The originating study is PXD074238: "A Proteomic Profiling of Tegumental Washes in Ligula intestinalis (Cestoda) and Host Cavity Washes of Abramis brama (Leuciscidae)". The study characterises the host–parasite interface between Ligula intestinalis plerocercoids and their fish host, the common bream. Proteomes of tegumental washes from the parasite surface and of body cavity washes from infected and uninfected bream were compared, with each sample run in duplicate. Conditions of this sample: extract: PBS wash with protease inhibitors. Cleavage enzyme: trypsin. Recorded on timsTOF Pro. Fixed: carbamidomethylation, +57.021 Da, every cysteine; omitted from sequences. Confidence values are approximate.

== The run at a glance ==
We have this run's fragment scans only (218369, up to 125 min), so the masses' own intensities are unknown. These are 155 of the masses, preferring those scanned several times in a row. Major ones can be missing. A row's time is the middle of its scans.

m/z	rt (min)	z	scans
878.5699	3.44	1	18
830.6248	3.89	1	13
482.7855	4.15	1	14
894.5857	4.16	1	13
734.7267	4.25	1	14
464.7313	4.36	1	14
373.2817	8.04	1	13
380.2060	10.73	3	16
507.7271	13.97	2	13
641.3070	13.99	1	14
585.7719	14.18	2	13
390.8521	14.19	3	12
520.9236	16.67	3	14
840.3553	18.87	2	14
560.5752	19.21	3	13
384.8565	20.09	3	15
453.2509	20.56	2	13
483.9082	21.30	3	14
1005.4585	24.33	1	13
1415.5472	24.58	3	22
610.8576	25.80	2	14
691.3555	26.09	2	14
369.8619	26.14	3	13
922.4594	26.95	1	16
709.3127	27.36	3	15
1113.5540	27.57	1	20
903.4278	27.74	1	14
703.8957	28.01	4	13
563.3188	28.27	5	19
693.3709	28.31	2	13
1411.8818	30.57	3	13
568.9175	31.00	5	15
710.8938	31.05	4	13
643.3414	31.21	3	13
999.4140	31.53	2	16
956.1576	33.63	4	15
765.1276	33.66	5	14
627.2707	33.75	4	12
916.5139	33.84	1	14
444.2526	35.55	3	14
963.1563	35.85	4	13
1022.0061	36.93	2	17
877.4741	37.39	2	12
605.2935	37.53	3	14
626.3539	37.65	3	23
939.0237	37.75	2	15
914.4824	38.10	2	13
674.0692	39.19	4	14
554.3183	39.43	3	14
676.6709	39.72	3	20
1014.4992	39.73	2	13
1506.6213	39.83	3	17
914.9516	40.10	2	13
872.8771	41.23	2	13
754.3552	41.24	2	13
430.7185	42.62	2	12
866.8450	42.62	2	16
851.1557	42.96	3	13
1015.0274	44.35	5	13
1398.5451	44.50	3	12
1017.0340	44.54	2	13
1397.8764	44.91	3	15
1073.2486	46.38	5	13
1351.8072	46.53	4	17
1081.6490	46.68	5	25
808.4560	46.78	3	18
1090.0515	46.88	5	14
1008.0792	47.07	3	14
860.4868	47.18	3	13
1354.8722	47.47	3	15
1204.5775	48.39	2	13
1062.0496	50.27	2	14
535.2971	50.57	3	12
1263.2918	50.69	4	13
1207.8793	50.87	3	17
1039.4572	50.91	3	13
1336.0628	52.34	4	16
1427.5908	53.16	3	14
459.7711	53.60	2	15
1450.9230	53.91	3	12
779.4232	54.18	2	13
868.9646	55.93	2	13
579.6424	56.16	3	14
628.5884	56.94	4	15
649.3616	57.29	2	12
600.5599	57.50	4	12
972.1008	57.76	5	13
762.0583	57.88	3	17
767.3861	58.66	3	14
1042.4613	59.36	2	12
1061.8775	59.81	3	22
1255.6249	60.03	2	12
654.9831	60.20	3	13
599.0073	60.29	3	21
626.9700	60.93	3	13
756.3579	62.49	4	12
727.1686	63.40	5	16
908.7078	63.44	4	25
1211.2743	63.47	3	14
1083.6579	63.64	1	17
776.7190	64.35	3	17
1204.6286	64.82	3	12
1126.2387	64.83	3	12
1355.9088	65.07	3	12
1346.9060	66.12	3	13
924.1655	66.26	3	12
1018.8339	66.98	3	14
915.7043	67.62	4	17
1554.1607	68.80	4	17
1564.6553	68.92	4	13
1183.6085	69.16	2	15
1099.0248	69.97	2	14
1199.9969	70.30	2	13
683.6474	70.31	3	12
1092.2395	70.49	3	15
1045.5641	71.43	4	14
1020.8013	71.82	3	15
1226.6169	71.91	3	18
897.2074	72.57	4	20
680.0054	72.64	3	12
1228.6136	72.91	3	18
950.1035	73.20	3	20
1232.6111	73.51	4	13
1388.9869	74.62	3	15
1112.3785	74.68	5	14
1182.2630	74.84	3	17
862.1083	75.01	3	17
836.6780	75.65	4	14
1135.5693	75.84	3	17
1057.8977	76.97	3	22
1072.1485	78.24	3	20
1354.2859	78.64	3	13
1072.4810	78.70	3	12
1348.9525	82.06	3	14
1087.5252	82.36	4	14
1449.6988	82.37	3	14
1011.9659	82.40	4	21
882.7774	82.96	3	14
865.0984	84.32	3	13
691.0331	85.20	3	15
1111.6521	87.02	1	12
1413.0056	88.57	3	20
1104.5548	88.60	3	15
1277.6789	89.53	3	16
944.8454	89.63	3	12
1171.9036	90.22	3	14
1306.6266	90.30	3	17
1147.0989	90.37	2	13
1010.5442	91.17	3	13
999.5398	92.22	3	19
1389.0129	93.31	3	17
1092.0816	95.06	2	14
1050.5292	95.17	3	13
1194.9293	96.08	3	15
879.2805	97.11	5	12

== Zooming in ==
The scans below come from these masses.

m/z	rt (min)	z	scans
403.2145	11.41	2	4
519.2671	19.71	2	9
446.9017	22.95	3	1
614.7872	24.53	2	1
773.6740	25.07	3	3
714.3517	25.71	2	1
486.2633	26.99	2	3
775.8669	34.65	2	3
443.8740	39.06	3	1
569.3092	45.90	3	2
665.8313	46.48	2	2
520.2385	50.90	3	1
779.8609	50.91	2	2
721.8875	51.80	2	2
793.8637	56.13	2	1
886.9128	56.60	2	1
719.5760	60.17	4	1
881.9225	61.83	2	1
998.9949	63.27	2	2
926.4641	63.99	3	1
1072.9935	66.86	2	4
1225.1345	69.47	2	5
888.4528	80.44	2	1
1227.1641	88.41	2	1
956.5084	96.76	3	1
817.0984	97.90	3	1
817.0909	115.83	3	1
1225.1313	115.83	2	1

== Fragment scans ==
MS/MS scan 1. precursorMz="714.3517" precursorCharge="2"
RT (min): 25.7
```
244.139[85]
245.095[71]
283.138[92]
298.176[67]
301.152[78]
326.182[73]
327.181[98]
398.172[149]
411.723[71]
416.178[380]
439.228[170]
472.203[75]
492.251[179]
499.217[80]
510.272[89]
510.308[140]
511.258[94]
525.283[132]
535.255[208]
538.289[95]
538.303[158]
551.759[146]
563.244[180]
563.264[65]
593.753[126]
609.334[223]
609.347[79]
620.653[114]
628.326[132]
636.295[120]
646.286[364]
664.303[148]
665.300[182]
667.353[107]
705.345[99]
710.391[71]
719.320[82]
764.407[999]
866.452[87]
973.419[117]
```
Fragment annotation:
| m/z | ion |
|---|---|
| 326.182 | y3 |
| 525.283 | y5 |
| 667.353 | y7 |
| 764.407 | y8 |
| 628.326 | y12++ |
| 301.152 | b3 |
| 416.178 | b4 |
| 563.244 | b5 |
| 664.303 | b6 |
| 551.759 | b11++ |
| 283.138 | b3-H2O |
| 398.172 | b4-H2O |
| 646.286 | b6-H2O |
| 535.255 | a5 |
| 636.295 | a6 |
| 705.345 | precursor-H2O++ |
| 439.228 | int PAAAQ |
| 538.303 | int PAAAQV |
Match: GDKDFTPAAAQVAH
ID confidence: confident

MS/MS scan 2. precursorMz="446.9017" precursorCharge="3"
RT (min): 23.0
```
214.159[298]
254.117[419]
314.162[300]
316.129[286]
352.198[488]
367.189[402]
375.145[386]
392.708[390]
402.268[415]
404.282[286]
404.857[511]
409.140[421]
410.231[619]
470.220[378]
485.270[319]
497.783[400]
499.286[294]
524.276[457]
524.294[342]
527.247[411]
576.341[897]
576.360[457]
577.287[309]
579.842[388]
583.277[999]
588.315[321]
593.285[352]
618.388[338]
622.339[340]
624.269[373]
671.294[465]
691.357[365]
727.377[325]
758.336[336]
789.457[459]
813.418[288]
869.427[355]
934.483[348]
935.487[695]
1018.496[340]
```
Fragment annotation:
| m/z | ion |
|---|---|
| 576.341 | y6 |
| 691.357 | y7 |
| 410.231 | y8++ |
| 934.483 | y9 |
| 524.294 | y10++ |
| 588.315 | y11++ |
Match: YQLDKDASISAK
ID confidence: likely
Alternatives: YQLDKDASLSAK [unlikely]
I/L variants: identical fragment masses.

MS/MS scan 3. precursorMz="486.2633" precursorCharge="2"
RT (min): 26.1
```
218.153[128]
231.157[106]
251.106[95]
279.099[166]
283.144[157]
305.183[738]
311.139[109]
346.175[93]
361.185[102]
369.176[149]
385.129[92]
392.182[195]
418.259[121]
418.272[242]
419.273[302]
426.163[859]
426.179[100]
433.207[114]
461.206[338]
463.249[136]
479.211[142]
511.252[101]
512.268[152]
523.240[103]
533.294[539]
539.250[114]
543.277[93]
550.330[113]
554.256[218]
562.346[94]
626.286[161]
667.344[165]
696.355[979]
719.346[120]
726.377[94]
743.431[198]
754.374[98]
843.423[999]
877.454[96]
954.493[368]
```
Fragment annotation:
| m/z | ion |
|---|---|
| 218.153 | y2 |
| 305.183 | y3 |
| 418.272 | y4 |
| 533.294 | y5 |
| 696.355 | y6 |
| 843.423 | y7 |
| 554.256 | b4 |
| 667.344 | b5 |
| 754.374 | b6 |
| 369.176 | b6-NH3++ |
| 726.377 | a6 |
| 279.099 | int YD |
| 283.144 | int FY-CO |
| 311.139 | int FY |
| 392.182 | int YDL |
| 426.163 | int FYD |
| 479.211 | int YDLS |
| 539.250 | int FYDL |
Match: KFYDLSAK
ID confidence: confident

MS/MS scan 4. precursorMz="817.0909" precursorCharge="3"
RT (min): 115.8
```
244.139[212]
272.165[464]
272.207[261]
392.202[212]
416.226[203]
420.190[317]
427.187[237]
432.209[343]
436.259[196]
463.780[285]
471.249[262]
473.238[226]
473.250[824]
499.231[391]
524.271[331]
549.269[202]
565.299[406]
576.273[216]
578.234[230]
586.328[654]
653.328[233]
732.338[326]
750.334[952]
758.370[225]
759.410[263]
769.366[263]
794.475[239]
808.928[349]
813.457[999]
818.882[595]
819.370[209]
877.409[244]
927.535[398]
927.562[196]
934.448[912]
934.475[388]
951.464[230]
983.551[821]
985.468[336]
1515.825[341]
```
Fragment annotation:
| m/z | ion |
|---|---|
| 416.226 | y4 |
| 473.250 | y5 |
| 586.328 | y6 |
| 813.457 | y8 |
| 463.780 | y9++ |
| 983.551 | y10 |
| 272.165 | b3 |
| 750.334 | b7 |
| 934.448 | b9 |
| 565.299 | y11-NH3++ |
Match: TAVFESDIALKAGYGINILGSGPR
ID confidence: probable

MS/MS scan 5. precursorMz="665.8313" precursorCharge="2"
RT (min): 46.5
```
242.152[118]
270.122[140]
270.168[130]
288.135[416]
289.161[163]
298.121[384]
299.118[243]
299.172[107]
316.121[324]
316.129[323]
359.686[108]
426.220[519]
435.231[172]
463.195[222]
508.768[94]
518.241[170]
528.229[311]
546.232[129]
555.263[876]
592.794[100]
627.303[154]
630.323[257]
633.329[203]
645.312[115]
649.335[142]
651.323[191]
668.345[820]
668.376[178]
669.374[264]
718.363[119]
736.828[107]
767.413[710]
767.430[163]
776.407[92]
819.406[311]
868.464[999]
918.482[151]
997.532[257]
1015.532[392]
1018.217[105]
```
Fragment annotation:
| m/z | ion |
|---|---|
| 289.161 | y2 |
| 426.220 | y3 |
| 555.263 | y4 |
| 668.345 | y5 |
| 767.413 | y6 |
| 868.464 | y7 |
| 1015.532 | y8 |
| 316.129 | b2 |
| 463.195 | b3 |
| 776.407 | b6 |
| 651.323 | y5-NH3 |
| 997.532 | y8-H2O |
| 592.794 | y9-NH3++ |
| 298.121 | b2-H2O |
| 546.232 | b4-H2O |
| 288.135 | a2 |
Match: EWFTVLEHNR
ID confidence: confident

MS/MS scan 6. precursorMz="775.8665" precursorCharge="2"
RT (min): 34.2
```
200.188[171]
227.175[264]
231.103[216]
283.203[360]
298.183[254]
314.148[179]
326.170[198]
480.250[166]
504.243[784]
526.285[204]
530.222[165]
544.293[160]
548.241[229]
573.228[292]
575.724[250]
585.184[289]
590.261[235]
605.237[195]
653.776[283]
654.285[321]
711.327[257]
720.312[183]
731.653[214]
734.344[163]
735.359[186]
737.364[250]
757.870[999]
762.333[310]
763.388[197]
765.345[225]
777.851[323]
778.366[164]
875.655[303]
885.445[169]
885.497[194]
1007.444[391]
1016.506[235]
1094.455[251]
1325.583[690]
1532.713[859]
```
Fragment annotation:
| m/z | ion |
|---|---|
| 504.243 | y4 |
| 734.344 | y6 |
| 1007.444 | y9 |
| 227.175 | b2 |
| 544.293 | b5 |
| 653.776 | y12-H2O++ |
| 654.285 | y12-NH3++ |
| 526.285 | b5-H2O |
Match: LLTESGSEMVEAER
ID confidence: possible

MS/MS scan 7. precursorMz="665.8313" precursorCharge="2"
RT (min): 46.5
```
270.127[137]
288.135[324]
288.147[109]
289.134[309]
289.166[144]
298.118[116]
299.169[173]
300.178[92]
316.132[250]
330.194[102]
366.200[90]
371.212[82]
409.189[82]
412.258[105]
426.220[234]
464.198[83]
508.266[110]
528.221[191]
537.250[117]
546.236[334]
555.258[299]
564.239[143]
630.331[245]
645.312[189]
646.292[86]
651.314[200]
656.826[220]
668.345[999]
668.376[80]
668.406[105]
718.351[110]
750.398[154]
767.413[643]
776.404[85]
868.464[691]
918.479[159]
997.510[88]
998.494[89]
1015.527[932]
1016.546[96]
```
Same precursor as scan 5 and at about the same time. Shared peaks include scan 5's b6, y2, y3, y4, y5, y6, y7 and y8.
Fragment annotation:
| m/z | ion |
|---|---|
| 289.166 | y2 |
| 426.220 | y3 |
| 555.258 | y4 |
| 668.345 | y5 |
| 767.413 | y6 |
| 868.464 | y7 |
| 1015.527 | y8 |
| 508.266 | y8++ |
| 316.132 | b2 |
| 564.239 | b4 |
| 776.404 | b6 |
| 409.189 | y3-NH3 |
| 537.250 | y4-H2O |
| 651.314 | y5-NH3 |
| 750.398 | y6-NH3 |
| 997.510 | y8-H2O |
| 998.494 | y8-NH3 |
| 298.118 | b2-H2O |
| 546.236 | b4-H2O |
| 645.312 | b5-H2O |
| 288.135 | a2 |
| 656.826 | precursor-H2O++ |
Match: EWFTVLEHNR
ID confidence: confident

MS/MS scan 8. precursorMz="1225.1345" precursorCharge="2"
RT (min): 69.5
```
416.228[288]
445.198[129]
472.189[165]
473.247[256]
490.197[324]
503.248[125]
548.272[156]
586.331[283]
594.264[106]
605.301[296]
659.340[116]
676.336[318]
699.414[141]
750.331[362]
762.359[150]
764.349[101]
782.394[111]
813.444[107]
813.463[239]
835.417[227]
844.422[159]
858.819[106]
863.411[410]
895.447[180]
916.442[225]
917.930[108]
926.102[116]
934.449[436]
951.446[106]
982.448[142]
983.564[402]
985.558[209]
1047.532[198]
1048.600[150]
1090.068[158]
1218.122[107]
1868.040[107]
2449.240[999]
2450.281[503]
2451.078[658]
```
The same neutral mass as scan 4, at another charge, but 46 min earlier. Shared peaks include that scan's b7, b9, y4, y5, y6, y8 and y10.
Fragment annotation:
| m/z | ion |
|---|---|
| 416.228 | y4 |
| 473.247 | y5 |
| 586.331 | y6 |
| 699.414 | y7 |
| 813.463 | y8 |
| 983.564 | y10 |
| 548.272 | b5 |
| 750.331 | b7 |
| 863.411 | b8 |
| 934.449 | b9 |
| 1047.532 | b10 |
| 916.442 | b9-H2O |
| 835.417 | a8 |
Match: TAVFESDIALKAGYGINILGSGPR
ID confidence: probable

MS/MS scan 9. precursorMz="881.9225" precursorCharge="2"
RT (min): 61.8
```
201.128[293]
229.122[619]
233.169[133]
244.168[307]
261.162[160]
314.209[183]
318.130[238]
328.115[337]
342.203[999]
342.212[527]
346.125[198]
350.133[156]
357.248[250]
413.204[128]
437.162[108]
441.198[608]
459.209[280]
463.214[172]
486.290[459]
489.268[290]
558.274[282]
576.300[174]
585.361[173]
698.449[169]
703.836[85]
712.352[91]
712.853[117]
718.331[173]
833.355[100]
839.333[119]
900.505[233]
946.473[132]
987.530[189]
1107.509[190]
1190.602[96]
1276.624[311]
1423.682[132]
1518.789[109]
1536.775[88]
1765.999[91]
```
Fragment annotation:
| m/z | ion |
|---|---|
| 946.473 | y8 |
| 346.125 | b3 |
| 459.209 | b4 |
| 558.274 | b5 |
| 328.115 | b3-H2O |
| 441.198 | b4-H2O |
| 318.130 | a3 |
Match: [Acetyl]-SESLVVCEVDEDLVK
ID confidence: probable

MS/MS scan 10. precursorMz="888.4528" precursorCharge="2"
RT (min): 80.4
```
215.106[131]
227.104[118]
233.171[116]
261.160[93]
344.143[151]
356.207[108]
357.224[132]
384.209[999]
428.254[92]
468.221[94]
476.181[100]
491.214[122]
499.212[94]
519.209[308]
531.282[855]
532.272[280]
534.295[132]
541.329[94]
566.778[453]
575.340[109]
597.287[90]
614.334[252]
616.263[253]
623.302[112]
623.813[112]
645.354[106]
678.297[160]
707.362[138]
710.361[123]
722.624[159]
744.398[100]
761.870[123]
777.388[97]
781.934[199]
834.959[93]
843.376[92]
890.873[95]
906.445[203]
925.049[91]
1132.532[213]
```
Fragment annotation:
| m/z | ion |
|---|---|
| 614.334 | y6 |
| 777.388 | y7 |
| 906.445 | y8 |
| 1132.532 | y10 |
| 566.778 | y10++ |
| 623.302 | y11++ |
| 384.209 | b3 |
| 531.282 | b4 |
| 744.398 | y13-H2O++ |
| 227.104 | int PE |
| 261.160 | int LF |
| 519.209 | int PEEY |
| 616.263 | int PEEYP |
Match: [Formyl]-LELFLPEEYPMAAPK
ID confidence: possible

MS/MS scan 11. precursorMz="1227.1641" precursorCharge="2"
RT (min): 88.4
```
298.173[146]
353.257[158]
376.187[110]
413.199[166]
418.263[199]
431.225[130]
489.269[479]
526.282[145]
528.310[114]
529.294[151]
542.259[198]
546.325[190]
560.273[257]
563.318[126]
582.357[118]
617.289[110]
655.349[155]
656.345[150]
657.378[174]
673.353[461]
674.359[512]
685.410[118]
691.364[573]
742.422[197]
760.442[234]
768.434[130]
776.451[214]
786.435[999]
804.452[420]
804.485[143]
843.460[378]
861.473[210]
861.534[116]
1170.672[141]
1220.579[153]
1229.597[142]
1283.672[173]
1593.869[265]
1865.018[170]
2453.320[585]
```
Fragment annotation:
| m/z | ion |
|---|---|
| 418.263 | y4 |
| 546.325 | y5 |
| 1283.672 | y11 |
| 489.269 | b4 |
| 691.364 | b6 |
| 804.452 | b7 |
| 861.473 | b8 |
| 1170.672 | b11 |
| 528.310 | y5-H2O |
| 529.294 | y5-NH3 |
| 673.353 | b6-H2O |
| 786.435 | b7-H2O |
| 843.460 | b8-H2O |
| 776.451 | a7 |
| 2453.320 | precursor |
| 376.187 | int LFD |
Match: LLFDTTIGPLVFADQYLQLSAK
ID confidence: probable

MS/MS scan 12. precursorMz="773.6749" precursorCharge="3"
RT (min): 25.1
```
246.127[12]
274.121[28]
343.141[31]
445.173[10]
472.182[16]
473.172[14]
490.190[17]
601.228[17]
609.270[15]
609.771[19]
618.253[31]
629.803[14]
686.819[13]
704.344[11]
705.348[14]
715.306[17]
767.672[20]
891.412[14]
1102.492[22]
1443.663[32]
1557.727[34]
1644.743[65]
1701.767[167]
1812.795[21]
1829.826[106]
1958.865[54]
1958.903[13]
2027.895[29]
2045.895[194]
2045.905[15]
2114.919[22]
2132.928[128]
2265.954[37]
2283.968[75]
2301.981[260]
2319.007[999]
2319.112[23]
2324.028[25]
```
Fragment annotation:
| m/z | ion |
|---|---|
| 1102.492 | y10 |
| 629.803 | y11++ |
| 686.819 | y12++ |
| 1443.663 | y13 |
| 1557.727 | y14 |
| 1644.743 | y15 |
| 1701.767 | y16 |
| 1829.826 | y17 |
| 1958.903 | y18 |
| 2045.905 | y19 |
| 2132.928 | y20 |
| 274.121 | b2 |
| 490.190 | b4 |
| 618.253 | b5 |
| 609.270 | b11++ |
| 1812.795 | y17-NH3 |
| 2027.895 | y19-H2O |
| 2114.919 | y20-H2O |
| 343.141 | b3-H2O |
| 472.182 | b4-H2O |
| 601.228 | b5-NH3 |
| 246.127 | a2 |
| 767.672 | precursor-H2O+++ |
| 2319.007 | precursor |
| 609.771 | b11++ iso1 |
Match: WSSEQGSNANRPE[Methyl]GEGTWANK
ID confidence: unlikely
Alternatives: WSSEQGSNANRPEGE[Methyl]GTWANK [unlikely]
The fragments leave the site open.

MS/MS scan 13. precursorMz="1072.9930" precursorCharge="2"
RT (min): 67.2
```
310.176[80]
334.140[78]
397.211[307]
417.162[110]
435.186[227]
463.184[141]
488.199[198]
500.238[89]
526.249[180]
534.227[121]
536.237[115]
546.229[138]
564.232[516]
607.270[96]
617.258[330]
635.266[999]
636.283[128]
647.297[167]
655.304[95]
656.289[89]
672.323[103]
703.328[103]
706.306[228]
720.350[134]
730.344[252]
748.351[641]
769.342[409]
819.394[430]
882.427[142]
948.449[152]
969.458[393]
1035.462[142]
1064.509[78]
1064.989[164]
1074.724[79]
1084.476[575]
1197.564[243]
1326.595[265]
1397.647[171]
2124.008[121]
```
Fragment annotation:
| m/z | ion |
|---|---|
| 310.176 | y2 |
| 397.211 | y3 |
| 526.249 | y4 |
| 655.304 | y5 |
| 769.342 | y6 |
| 882.427 | y7 |
| 969.458 | y8 |
| 1084.476 | y9 |
| 1197.564 | y10 |
| 1326.595 | y11 |
| 1397.647 | y12 |
| 435.186 | b4 |
| 564.232 | b5 |
| 635.266 | b6 |
| 748.351 | b7 |
| 819.394 | b8 |
| 948.449 | b9 |
| 534.227 | y9-NH3++ |
| 546.229 | b5-H2O |
| 617.258 | b6-H2O |
| 730.344 | b7-H2O |
| 536.237 | a5 |
| 607.270 | a6 |
| 334.140 | int AFD |
| 463.184 | int AFDE |
Match: TAFDEAIAELDSLNEESYK
ID confidence: confident

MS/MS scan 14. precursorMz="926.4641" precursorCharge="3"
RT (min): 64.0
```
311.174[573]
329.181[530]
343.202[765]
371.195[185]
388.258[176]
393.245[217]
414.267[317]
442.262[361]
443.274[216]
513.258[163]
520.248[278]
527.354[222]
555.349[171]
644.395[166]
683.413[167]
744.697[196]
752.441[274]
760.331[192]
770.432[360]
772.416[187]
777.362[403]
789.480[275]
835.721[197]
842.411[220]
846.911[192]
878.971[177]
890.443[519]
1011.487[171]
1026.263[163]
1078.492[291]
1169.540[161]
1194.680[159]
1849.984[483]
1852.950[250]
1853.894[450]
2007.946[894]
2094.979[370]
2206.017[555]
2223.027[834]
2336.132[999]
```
Fragment annotation:
| m/z | ion |
|---|---|
| 520.248 | y4 |
| 777.362 | y6 |
| 890.443 | y7 |
| 1078.492 | y9 |
| 846.911 | y14++ |
| 2007.946 | y17 |
| 2094.979 | y18 |
| 2223.027 | y19 |
| 2336.132 | y20 |
| 329.181 | b3 |
| 442.262 | b4 |
| 555.349 | b5 |
| 683.413 | b6 |
| 770.432 | b7 |
| 878.971 | b16++ |
| 760.331 | y6-NH3 |
| 2206.017 | y19-NH3 |
| 311.174 | b3-H2O |
| 752.441 | b7-H2O |
| 414.267 | a4 |
| 527.354 | a5 |
| 371.195 | int IQE |
Match: VTQILQSPAFKDELEGMIQEQMNK
ID confidence: probable

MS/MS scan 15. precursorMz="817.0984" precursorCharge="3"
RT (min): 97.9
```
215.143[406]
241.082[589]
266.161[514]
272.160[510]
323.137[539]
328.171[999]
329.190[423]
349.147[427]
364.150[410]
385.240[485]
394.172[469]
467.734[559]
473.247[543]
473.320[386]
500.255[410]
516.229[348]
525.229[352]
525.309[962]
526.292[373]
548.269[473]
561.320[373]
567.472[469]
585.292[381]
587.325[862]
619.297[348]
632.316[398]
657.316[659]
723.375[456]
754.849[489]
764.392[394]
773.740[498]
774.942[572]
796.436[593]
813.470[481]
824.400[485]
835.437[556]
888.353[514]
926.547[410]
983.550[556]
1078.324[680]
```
The same neutral mass as scan 8, at another charge, but 28 min later. The peaks in common include scan 8's b5, y5, y8 and y10.
Fragment annotation:
| m/z | ion |
|---|---|
| 329.190 | y3 |
| 473.247 | y5 |
| 813.470 | y8 |
| 926.547 | y9 |
| 983.550 | y10 |
| 272.160 | b3 |
| 548.269 | b5 |
| 796.436 | y8-NH3 |
Match: TAVFESDIALKAGYGINILGSGPR
ID confidence: probable

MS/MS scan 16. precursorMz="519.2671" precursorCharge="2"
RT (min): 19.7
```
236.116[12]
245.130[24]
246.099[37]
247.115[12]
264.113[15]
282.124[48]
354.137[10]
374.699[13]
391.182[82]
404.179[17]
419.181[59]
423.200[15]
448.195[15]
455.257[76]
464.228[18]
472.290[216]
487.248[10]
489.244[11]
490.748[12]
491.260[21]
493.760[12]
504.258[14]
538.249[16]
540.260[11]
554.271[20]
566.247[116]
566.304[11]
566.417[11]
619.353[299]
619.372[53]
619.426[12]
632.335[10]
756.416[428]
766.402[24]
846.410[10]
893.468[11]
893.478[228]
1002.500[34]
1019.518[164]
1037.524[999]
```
Fragment annotation:
| m/z | ion |
|---|---|
| 472.290 | y4 |
| 619.353 | y5 |
| 756.416 | y6 |
| 893.478 | y7 |
| 490.748 | y8++ |
| 282.124 | b3 |
| 419.181 | b4 |
| 566.247 | b5 |
| 455.257 | y4-NH3 |
| 264.113 | b3-H2O |
| 423.200 | b8-H2O++ |
| 391.182 | a4 |
| 1037.524 | precursor |
| 245.130 | int FP |
Match: GSHHFPISR
ID confidence: confident

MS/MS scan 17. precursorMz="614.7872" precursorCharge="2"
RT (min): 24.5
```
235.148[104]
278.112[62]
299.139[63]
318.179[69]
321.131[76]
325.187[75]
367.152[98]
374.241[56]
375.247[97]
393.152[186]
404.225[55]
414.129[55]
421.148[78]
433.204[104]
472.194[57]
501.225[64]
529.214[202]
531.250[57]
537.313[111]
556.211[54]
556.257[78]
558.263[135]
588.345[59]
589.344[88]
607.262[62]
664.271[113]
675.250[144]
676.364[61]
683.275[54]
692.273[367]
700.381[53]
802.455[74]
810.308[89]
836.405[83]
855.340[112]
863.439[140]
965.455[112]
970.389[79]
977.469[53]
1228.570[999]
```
Fragment annotation:
| m/z | ion |
|---|---|
| 374.241 | y3 |
| 537.313 | y4 |
| 863.439 | y6 |
| 977.469 | y7 |
| 529.214 | b5 |
| 692.273 | b6 |
| 855.340 | b7 |
| 675.250 | b6-NH3 |
| 1228.570 | precursor |
| 472.194 | int GHNY |
Match: GGHNYYYNLK
ID confidence: confident

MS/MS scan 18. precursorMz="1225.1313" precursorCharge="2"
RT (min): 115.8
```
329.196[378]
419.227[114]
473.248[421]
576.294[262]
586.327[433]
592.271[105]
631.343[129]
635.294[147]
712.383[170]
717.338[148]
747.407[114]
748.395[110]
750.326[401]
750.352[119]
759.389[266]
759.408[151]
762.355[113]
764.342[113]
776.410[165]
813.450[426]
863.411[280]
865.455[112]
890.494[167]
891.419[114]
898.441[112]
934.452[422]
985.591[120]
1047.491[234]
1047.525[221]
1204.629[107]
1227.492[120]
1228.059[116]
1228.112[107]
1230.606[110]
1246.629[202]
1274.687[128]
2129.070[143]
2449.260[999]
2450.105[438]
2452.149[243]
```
Same neutral mass as scan 4, in a different charge state and at about the same time. Shared peaks include scan 4's b7, b9, y5, y6 and y8.
Fragment annotation:
| m/z | ion |
|---|---|
| 329.196 | y3 |
| 473.248 | y5 |
| 586.327 | y6 |
| 813.450 | y8 |
| 1274.687 | y13 |
| 419.227 | b4 |
| 635.294 | b6 |
| 750.326 | b7 |
| 863.411 | b8 |
| 934.452 | b9 |
| 1047.525 | b10 |
Match: TAVFESDIALKAGYGINILGSGPR
ID confidence: probable

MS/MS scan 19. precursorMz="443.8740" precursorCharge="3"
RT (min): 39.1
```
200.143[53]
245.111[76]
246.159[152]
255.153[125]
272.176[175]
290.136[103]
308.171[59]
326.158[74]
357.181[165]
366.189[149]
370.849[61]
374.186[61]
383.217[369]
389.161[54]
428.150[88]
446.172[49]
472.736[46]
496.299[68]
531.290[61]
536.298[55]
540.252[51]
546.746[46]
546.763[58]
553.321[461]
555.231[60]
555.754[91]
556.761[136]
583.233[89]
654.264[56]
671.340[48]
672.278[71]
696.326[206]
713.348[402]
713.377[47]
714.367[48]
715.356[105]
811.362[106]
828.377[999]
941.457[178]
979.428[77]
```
Fragment annotation:
| m/z | ion |
|---|---|
| 246.159 | y2 |
| 383.217 | y3 |
| 496.299 | y4 |
| 553.321 | y5 |
| 713.348 | y6 |
| 357.181 | y6++ |
| 828.377 | y7 |
| 366.189 | y3-NH3 |
| 536.298 | y5-NH3 |
| 696.326 | y6-NH3 |
| 811.362 | y7-NH3 |
| 308.171 | int GIH |
| 446.172 | int DCGI |
Match: AIWMDCGIHAR
ID confidence: confident

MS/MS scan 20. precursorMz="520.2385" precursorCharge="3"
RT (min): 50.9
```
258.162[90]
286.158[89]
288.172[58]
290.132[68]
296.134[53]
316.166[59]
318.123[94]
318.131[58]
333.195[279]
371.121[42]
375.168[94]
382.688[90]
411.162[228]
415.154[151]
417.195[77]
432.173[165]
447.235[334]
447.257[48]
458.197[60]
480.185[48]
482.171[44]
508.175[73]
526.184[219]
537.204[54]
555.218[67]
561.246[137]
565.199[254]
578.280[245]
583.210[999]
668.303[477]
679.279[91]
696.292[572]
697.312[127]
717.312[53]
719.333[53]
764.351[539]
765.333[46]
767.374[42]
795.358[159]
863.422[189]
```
Fragment annotation:
| m/z | ion |
|---|---|
| 333.195 | y2 |
| 447.235 | y3 |
| 578.280 | y4 |
| 764.351 | y5 |
| 382.688 | y5++ |
| 863.422 | y6 |
| 296.134 | b3 |
| 411.162 | b4 |
| 526.184 | b5 |
| 583.210 | b6 |
| 696.292 | b7 |
| 795.358 | b8 |
| 316.166 | y2-NH3 |
| 561.246 | y4-NH3 |
| 508.175 | b5-H2O |
| 565.199 | b6-H2O |
| 555.218 | a6 |
| 668.303 | a7 |
| 417.195 | int VWM |
| 432.173 | int WMN |
Match: HGTDDGIVWMNWK
ID confidence: confident

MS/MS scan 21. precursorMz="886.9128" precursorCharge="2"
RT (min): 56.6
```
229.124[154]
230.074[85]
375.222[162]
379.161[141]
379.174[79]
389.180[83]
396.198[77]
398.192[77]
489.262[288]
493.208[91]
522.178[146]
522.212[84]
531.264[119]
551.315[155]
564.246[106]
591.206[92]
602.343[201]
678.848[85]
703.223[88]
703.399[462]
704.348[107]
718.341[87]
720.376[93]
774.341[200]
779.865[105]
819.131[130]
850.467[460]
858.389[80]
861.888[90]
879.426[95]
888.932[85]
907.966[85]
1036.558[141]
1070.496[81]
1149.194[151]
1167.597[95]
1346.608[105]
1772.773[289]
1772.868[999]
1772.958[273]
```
Fragment annotation:
| m/z | ion |
|---|---|
| 375.222 | y3 |
| 489.262 | y4 |
| 602.343 | y5 |
| 703.399 | y6 |
| 850.467 | y7 |
| 1036.558 | y8 |
| 379.161 | b3 |
| 493.208 | b4 |
| 591.206 | b5-NH3 |
| 564.246 | int EWFT |
Match: SQYNDEWFTLNDIK
ID confidence: confident

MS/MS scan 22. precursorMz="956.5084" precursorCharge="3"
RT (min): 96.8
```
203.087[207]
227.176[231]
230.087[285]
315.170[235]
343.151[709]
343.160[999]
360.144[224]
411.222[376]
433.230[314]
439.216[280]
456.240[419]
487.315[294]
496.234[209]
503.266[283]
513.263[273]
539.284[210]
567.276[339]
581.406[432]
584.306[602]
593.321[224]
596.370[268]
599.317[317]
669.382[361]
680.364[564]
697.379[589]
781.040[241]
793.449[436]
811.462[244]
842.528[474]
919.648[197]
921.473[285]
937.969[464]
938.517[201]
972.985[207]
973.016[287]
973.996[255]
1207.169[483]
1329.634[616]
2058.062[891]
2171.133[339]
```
Fragment annotation:
| m/z | ion |
|---|---|
| 1329.634 | y10 |
| 972.985 | y16++ |
| 2058.062 | y17 |
| 2171.133 | y18 |
| 343.160 | b3 |
| 456.240 | b4 |
| 513.263 | b5 |
| 584.306 | b6 |
| 697.379 | b7 |
| 439.216 | b4-NH3 |
| 496.234 | b5-NH3 |
| 567.276 | b6-NH3 |
| 680.364 | b7-NH3 |
| 793.449 | b8-NH3 |
| 315.170 | a3 |
| 227.176 | int LL |
Match: DNLLGALLIAGQFVIPEVCLYFHHK
ID confidence: probable

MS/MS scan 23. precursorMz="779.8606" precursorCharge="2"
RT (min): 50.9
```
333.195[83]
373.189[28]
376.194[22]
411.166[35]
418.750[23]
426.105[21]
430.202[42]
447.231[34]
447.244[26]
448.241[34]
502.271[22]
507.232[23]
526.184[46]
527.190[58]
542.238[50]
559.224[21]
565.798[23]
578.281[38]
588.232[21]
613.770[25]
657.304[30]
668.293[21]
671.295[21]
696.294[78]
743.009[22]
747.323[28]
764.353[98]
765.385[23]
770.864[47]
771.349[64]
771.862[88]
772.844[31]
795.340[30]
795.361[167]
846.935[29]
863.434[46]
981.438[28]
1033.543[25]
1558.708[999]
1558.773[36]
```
Same neutral mass as scan 20, in a different charge state and at about the same time. Shared peaks include that scan's b5, b7, b8, y2, y3, y4, y5 and y6.
Fragment annotation:
| m/z | ion |
|---|---|
| 333.195 | y2 |
| 447.231 | y3 |
| 578.281 | y4 |
| 764.353 | y5 |
| 863.434 | y6 |
| 1033.543 | y8 |
| 411.166 | b4 |
| 526.184 | b5 |
| 696.294 | b7 |
| 795.361 | b8 |
| 981.438 | b9 |
| 613.770 | b11++ |
| 430.202 | y3-NH3 |
| 747.323 | y5-NH3 |
| 770.864 | precursor-H2O++ |
| 771.349 | precursor-NH3++ |
| 1558.708 | precursor |
Match: HGTDDGIVWMNWK
ID confidence: confident

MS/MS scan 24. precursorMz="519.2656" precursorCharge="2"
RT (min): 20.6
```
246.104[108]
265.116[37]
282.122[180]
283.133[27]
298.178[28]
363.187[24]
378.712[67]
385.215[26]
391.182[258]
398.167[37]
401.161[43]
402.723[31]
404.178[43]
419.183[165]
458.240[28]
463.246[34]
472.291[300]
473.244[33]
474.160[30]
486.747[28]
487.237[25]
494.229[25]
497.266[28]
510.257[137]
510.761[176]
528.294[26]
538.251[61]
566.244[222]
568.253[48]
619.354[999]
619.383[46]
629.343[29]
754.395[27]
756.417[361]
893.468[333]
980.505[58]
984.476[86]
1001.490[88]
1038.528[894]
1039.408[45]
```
The same precursor as scan 16. Recurring here: scan 16's b3, b4, b5, y4, y5, y6 and y7.
Fragment annotation:
| m/z | ion |
|---|---|
| 472.291 | y4 |
| 619.354 | y5 |
| 756.417 | y6 |
| 378.712 | y6++ |
| 893.468 | y7 |
| 980.505 | y8 |
| 282.122 | b3 |
| 419.183 | b4 |
| 566.244 | b5 |
| 401.161 | b4-H2O |
| 391.182 | a4 |
| 538.251 | a5 |
| 510.257 | precursor-H2O++ |
| 510.761 | precursor-NH3++ |
| 298.178 | int PIS |
Match: GSHHFPISR
ID confidence: confident

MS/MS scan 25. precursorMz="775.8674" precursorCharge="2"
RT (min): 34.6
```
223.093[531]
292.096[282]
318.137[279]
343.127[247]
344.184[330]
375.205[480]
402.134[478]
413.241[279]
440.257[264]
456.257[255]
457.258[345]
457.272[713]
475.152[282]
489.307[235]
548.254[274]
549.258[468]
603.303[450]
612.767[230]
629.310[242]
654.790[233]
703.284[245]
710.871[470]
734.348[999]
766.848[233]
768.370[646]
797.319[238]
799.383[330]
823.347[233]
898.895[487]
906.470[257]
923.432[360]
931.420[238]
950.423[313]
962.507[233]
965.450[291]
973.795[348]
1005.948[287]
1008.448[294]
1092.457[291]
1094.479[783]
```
Fragment annotation:
| m/z | ion |
|---|---|
| 375.205 | y3 |
| 603.303 | y5 |
| 734.348 | y6 |
| 950.423 | y8 |
| 1094.479 | y10 |
| 457.272 | b4 |
| 799.383 | b8-H2O |
| 344.184 | int LTE |
Match: LLTESGSEMVEAER
ID confidence: likely

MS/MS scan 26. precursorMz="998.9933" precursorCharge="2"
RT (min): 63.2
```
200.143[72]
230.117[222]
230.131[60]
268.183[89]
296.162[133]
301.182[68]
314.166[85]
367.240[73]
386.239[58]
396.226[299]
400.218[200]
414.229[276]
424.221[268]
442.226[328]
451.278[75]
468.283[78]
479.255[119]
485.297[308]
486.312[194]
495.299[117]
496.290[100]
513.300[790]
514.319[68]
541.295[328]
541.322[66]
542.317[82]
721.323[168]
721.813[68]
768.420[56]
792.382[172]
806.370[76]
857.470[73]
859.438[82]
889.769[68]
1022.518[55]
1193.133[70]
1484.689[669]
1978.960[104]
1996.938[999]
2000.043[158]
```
Fragment annotation: no assignments
Match: unknown

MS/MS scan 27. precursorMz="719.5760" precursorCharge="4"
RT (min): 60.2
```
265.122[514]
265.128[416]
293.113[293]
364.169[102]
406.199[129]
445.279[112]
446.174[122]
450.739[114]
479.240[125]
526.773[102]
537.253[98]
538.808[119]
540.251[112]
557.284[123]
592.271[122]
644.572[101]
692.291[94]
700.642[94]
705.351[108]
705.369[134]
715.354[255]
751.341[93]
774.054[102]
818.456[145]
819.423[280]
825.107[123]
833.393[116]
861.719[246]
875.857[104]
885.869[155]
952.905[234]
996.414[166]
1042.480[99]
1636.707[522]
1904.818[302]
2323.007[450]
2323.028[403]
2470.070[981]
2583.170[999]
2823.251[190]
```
Fragment annotation:
| m/z | ion |
|---|---|
| 557.284 | y4 |
| 819.423 | y6 |
| 1636.707 | y14 |
| 1904.818 | y16 |
| 952.905 | y16++ |
| 996.414 | y17++ |
| 751.341 | y19+++ |
| 2323.028 | y20 |
| 2470.070 | y21 |
| 2583.170 | y22 |
| 861.719 | y22+++ |
| 293.113 | b2 |
| 406.199 | b3 |
| 540.251 | y4-NH3 |
| 875.857 | y15-NH3++ |
| 265.122 | a2 |
Match: YELFAFISHMGSSTMCGHYVCHIK
ID confidence: probable

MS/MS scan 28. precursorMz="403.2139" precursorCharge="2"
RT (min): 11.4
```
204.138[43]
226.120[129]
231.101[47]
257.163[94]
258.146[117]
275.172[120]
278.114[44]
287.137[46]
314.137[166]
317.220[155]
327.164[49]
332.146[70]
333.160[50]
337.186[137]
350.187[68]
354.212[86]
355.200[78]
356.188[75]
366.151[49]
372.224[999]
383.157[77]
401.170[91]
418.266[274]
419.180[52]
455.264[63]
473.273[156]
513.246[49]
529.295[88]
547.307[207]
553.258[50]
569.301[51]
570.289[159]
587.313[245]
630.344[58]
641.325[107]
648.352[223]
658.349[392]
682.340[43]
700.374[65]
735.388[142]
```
Fragment annotation:
| m/z | ion |
|---|---|
| 275.172 | y2 |
| 372.224 | y3 |
| 473.273 | y4 |
| 587.313 | y5 |
| 658.349 | y6 |
| 333.160 | b3 |
| 257.163 | y2-H2O |
| 258.146 | y2-NH3 |
| 354.212 | y3-H2O |
| 355.200 | y3-NH3 |
| 455.264 | y4-H2O |
| 569.301 | y5-H2O |
| 570.289 | y5-NH3 |
| 641.325 | y6-NH3 |
| 513.246 | b5-H2O |
| 226.120 | int PQ |
| 287.137 | int ANT |
| 327.164 | int TPQ |
Match: FANTPQK
ID confidence: confident

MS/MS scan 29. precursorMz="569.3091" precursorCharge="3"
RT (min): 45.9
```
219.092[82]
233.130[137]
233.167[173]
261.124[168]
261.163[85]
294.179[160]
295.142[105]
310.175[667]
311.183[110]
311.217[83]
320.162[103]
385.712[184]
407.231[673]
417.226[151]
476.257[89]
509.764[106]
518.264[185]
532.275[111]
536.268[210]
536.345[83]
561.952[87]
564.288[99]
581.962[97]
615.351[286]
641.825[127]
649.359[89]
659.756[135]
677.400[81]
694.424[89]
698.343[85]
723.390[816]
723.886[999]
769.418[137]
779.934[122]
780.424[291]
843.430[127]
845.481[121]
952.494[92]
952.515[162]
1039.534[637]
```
Fragment annotation:
| m/z | ion |
|---|---|
| 310.175 | y2 |
| 407.231 | y3 |
| 536.268 | y4 |
| 649.359 | y5 |
| 845.481 | y7 |
| 615.351 | y10++ |
| 723.390 | y12++ |
| 779.934 | y13++ |
| 261.163 | b2 |
| 518.264 | y4-H2O |
| 843.430 | b7-H2O |
| 233.167 | a2 |
| 233.130 | int PY-CO |
| 261.124 | int PY |
| 723.886 | y12++ iso1 |
Match: FLSEEVRPVLEPYK
ID confidence: confident

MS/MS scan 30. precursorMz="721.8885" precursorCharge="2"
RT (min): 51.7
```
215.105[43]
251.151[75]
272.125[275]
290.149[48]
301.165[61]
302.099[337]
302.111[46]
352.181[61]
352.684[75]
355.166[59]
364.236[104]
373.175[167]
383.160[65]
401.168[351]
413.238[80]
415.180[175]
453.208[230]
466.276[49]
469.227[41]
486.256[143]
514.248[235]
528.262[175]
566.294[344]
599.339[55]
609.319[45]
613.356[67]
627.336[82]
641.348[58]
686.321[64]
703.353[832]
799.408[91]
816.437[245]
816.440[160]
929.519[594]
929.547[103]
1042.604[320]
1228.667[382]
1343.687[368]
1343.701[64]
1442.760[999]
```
Fragment annotation:
| m/z | ion |
|---|---|
| 290.149 | y2 |
| 453.208 | y3 |
| 566.294 | y4 |
| 703.353 | y5 |
| 816.437 | y6 |
| 929.519 | y7 |
| 1042.604 | y8 |
| 1228.667 | y10 |
| 1343.701 | y11 |
| 215.105 | b2 |
| 272.125 | b3 |
| 401.168 | b4 |
| 514.248 | b5 |
| 627.336 | b6 |
| 686.321 | y5-NH3 |
| 799.408 | y6-NH3 |
| 383.160 | b4-H2O |
| 609.319 | b6-H2O |
| 373.175 | a4 |
| 486.256 | a5 |
| 599.339 | a6 |
| 1442.760 | precursor |
| 251.151 | int LH |
| 302.099 | int DGE |
| 364.236 | int LLH |
| 413.238 | int GEIL |
| 415.180 | int DGEI |
Match: VDGEILLHLYDR
ID confidence: confident

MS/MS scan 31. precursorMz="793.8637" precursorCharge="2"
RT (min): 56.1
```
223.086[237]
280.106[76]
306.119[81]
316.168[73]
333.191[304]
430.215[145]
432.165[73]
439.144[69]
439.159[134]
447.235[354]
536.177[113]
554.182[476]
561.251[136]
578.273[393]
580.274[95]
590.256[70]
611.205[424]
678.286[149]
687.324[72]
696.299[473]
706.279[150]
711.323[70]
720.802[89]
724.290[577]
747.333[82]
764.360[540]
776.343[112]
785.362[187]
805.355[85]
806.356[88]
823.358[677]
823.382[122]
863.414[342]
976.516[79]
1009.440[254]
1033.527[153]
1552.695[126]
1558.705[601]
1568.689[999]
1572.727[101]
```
Against scan 23, this peptide measures about 28.01 Da heavier. Recurring here: scan 23's y2, y3, y4, y5 and y8. Moved by the same mass: scan 23's b5 to 554.182, b7 to 724.290, b8 to 823.358, b9 to 1009.440.
Fragment annotation:
| m/z | ion |
|---|---|
| 333.191 | y2 |
| 447.235 | y3 |
| 578.273 | y4 |
| 764.360 | y5 |
| 863.414 | y6 |
| 976.516 | y7 |
| 1033.527 | y8 |
| 711.323 | y12++ |
| 223.086 | b2 |
| 439.159 | b4 |
| 554.182 | b5 |
| 611.205 | b6 |
| 724.290 | b7 |
| 823.358 | b8 |
| 1009.440 | b9 |
| 720.802 | b12++ |
| 316.168 | y2-NH3 |
| 430.215 | y3-NH3 |
| 561.251 | y4-NH3 |
| 747.333 | y5-NH3 |
| 306.119 | b3-H2O |
| 536.177 | b5-H2O |
| 706.279 | b7-H2O |
| 805.355 | b8-H2O |
| 696.299 | a7 |
| 806.356 | b8-H2O iso1 |
Match: [Formyl]-HGTDDGIVWMNWK
ID confidence: probable

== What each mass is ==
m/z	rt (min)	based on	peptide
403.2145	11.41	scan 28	FANTPQK
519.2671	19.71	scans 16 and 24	GSHHFPISR
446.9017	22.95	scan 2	YQLDKDASISAK (I or L uncertain)
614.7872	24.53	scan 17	GGHNYYYNLK
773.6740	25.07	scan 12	WSSEQGSNANRPE[Methyl]GEGTWANK (only a guess)
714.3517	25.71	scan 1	GDKDFTPAAAQVAH
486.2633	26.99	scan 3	KFYDLSAK
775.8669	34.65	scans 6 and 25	LLTESGSEMVEAER (uncertain)
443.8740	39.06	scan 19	AIWMDCGIHAR
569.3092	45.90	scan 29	FLSEEVRPVLEPYK
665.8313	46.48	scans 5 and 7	EWFTVLEHNR
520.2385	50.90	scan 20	HGTDDGIVWMNWK
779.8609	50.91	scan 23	HGTDDGIVWMNWK
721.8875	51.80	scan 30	VDGEILLHLYDR
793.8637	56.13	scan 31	[Formyl]-HGTDDGIVWMNWK
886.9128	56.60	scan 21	SQYNDEWFTLNDIK
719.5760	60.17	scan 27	YELFAFISHMGSSTMCGHYVCHIK
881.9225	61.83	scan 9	[Acetyl]-SESLVVCEVDEDLVK
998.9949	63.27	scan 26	unknown
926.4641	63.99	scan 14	VTQILQSPAFKDELEGMIQEQMNK
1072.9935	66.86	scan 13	TAFDEAIAELDSLNEESYK
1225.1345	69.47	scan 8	TAVFESDIALKAGYGINILGSGPR
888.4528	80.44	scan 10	[Formyl]-LELFLPEEYPMAAPK (only a guess)
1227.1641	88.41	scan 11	LLFDTTIGPLVFADQYLQLSAK
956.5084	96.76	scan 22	DNLLGALLIAGQFVIPEVCLYFHHK
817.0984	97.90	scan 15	TAVFESDIALKAGYGINILGSGPR
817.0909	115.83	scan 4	TAVFESDIALKAGYGINILGSGPR
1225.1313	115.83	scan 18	TAVFESDIALKAGYGINILGSGPR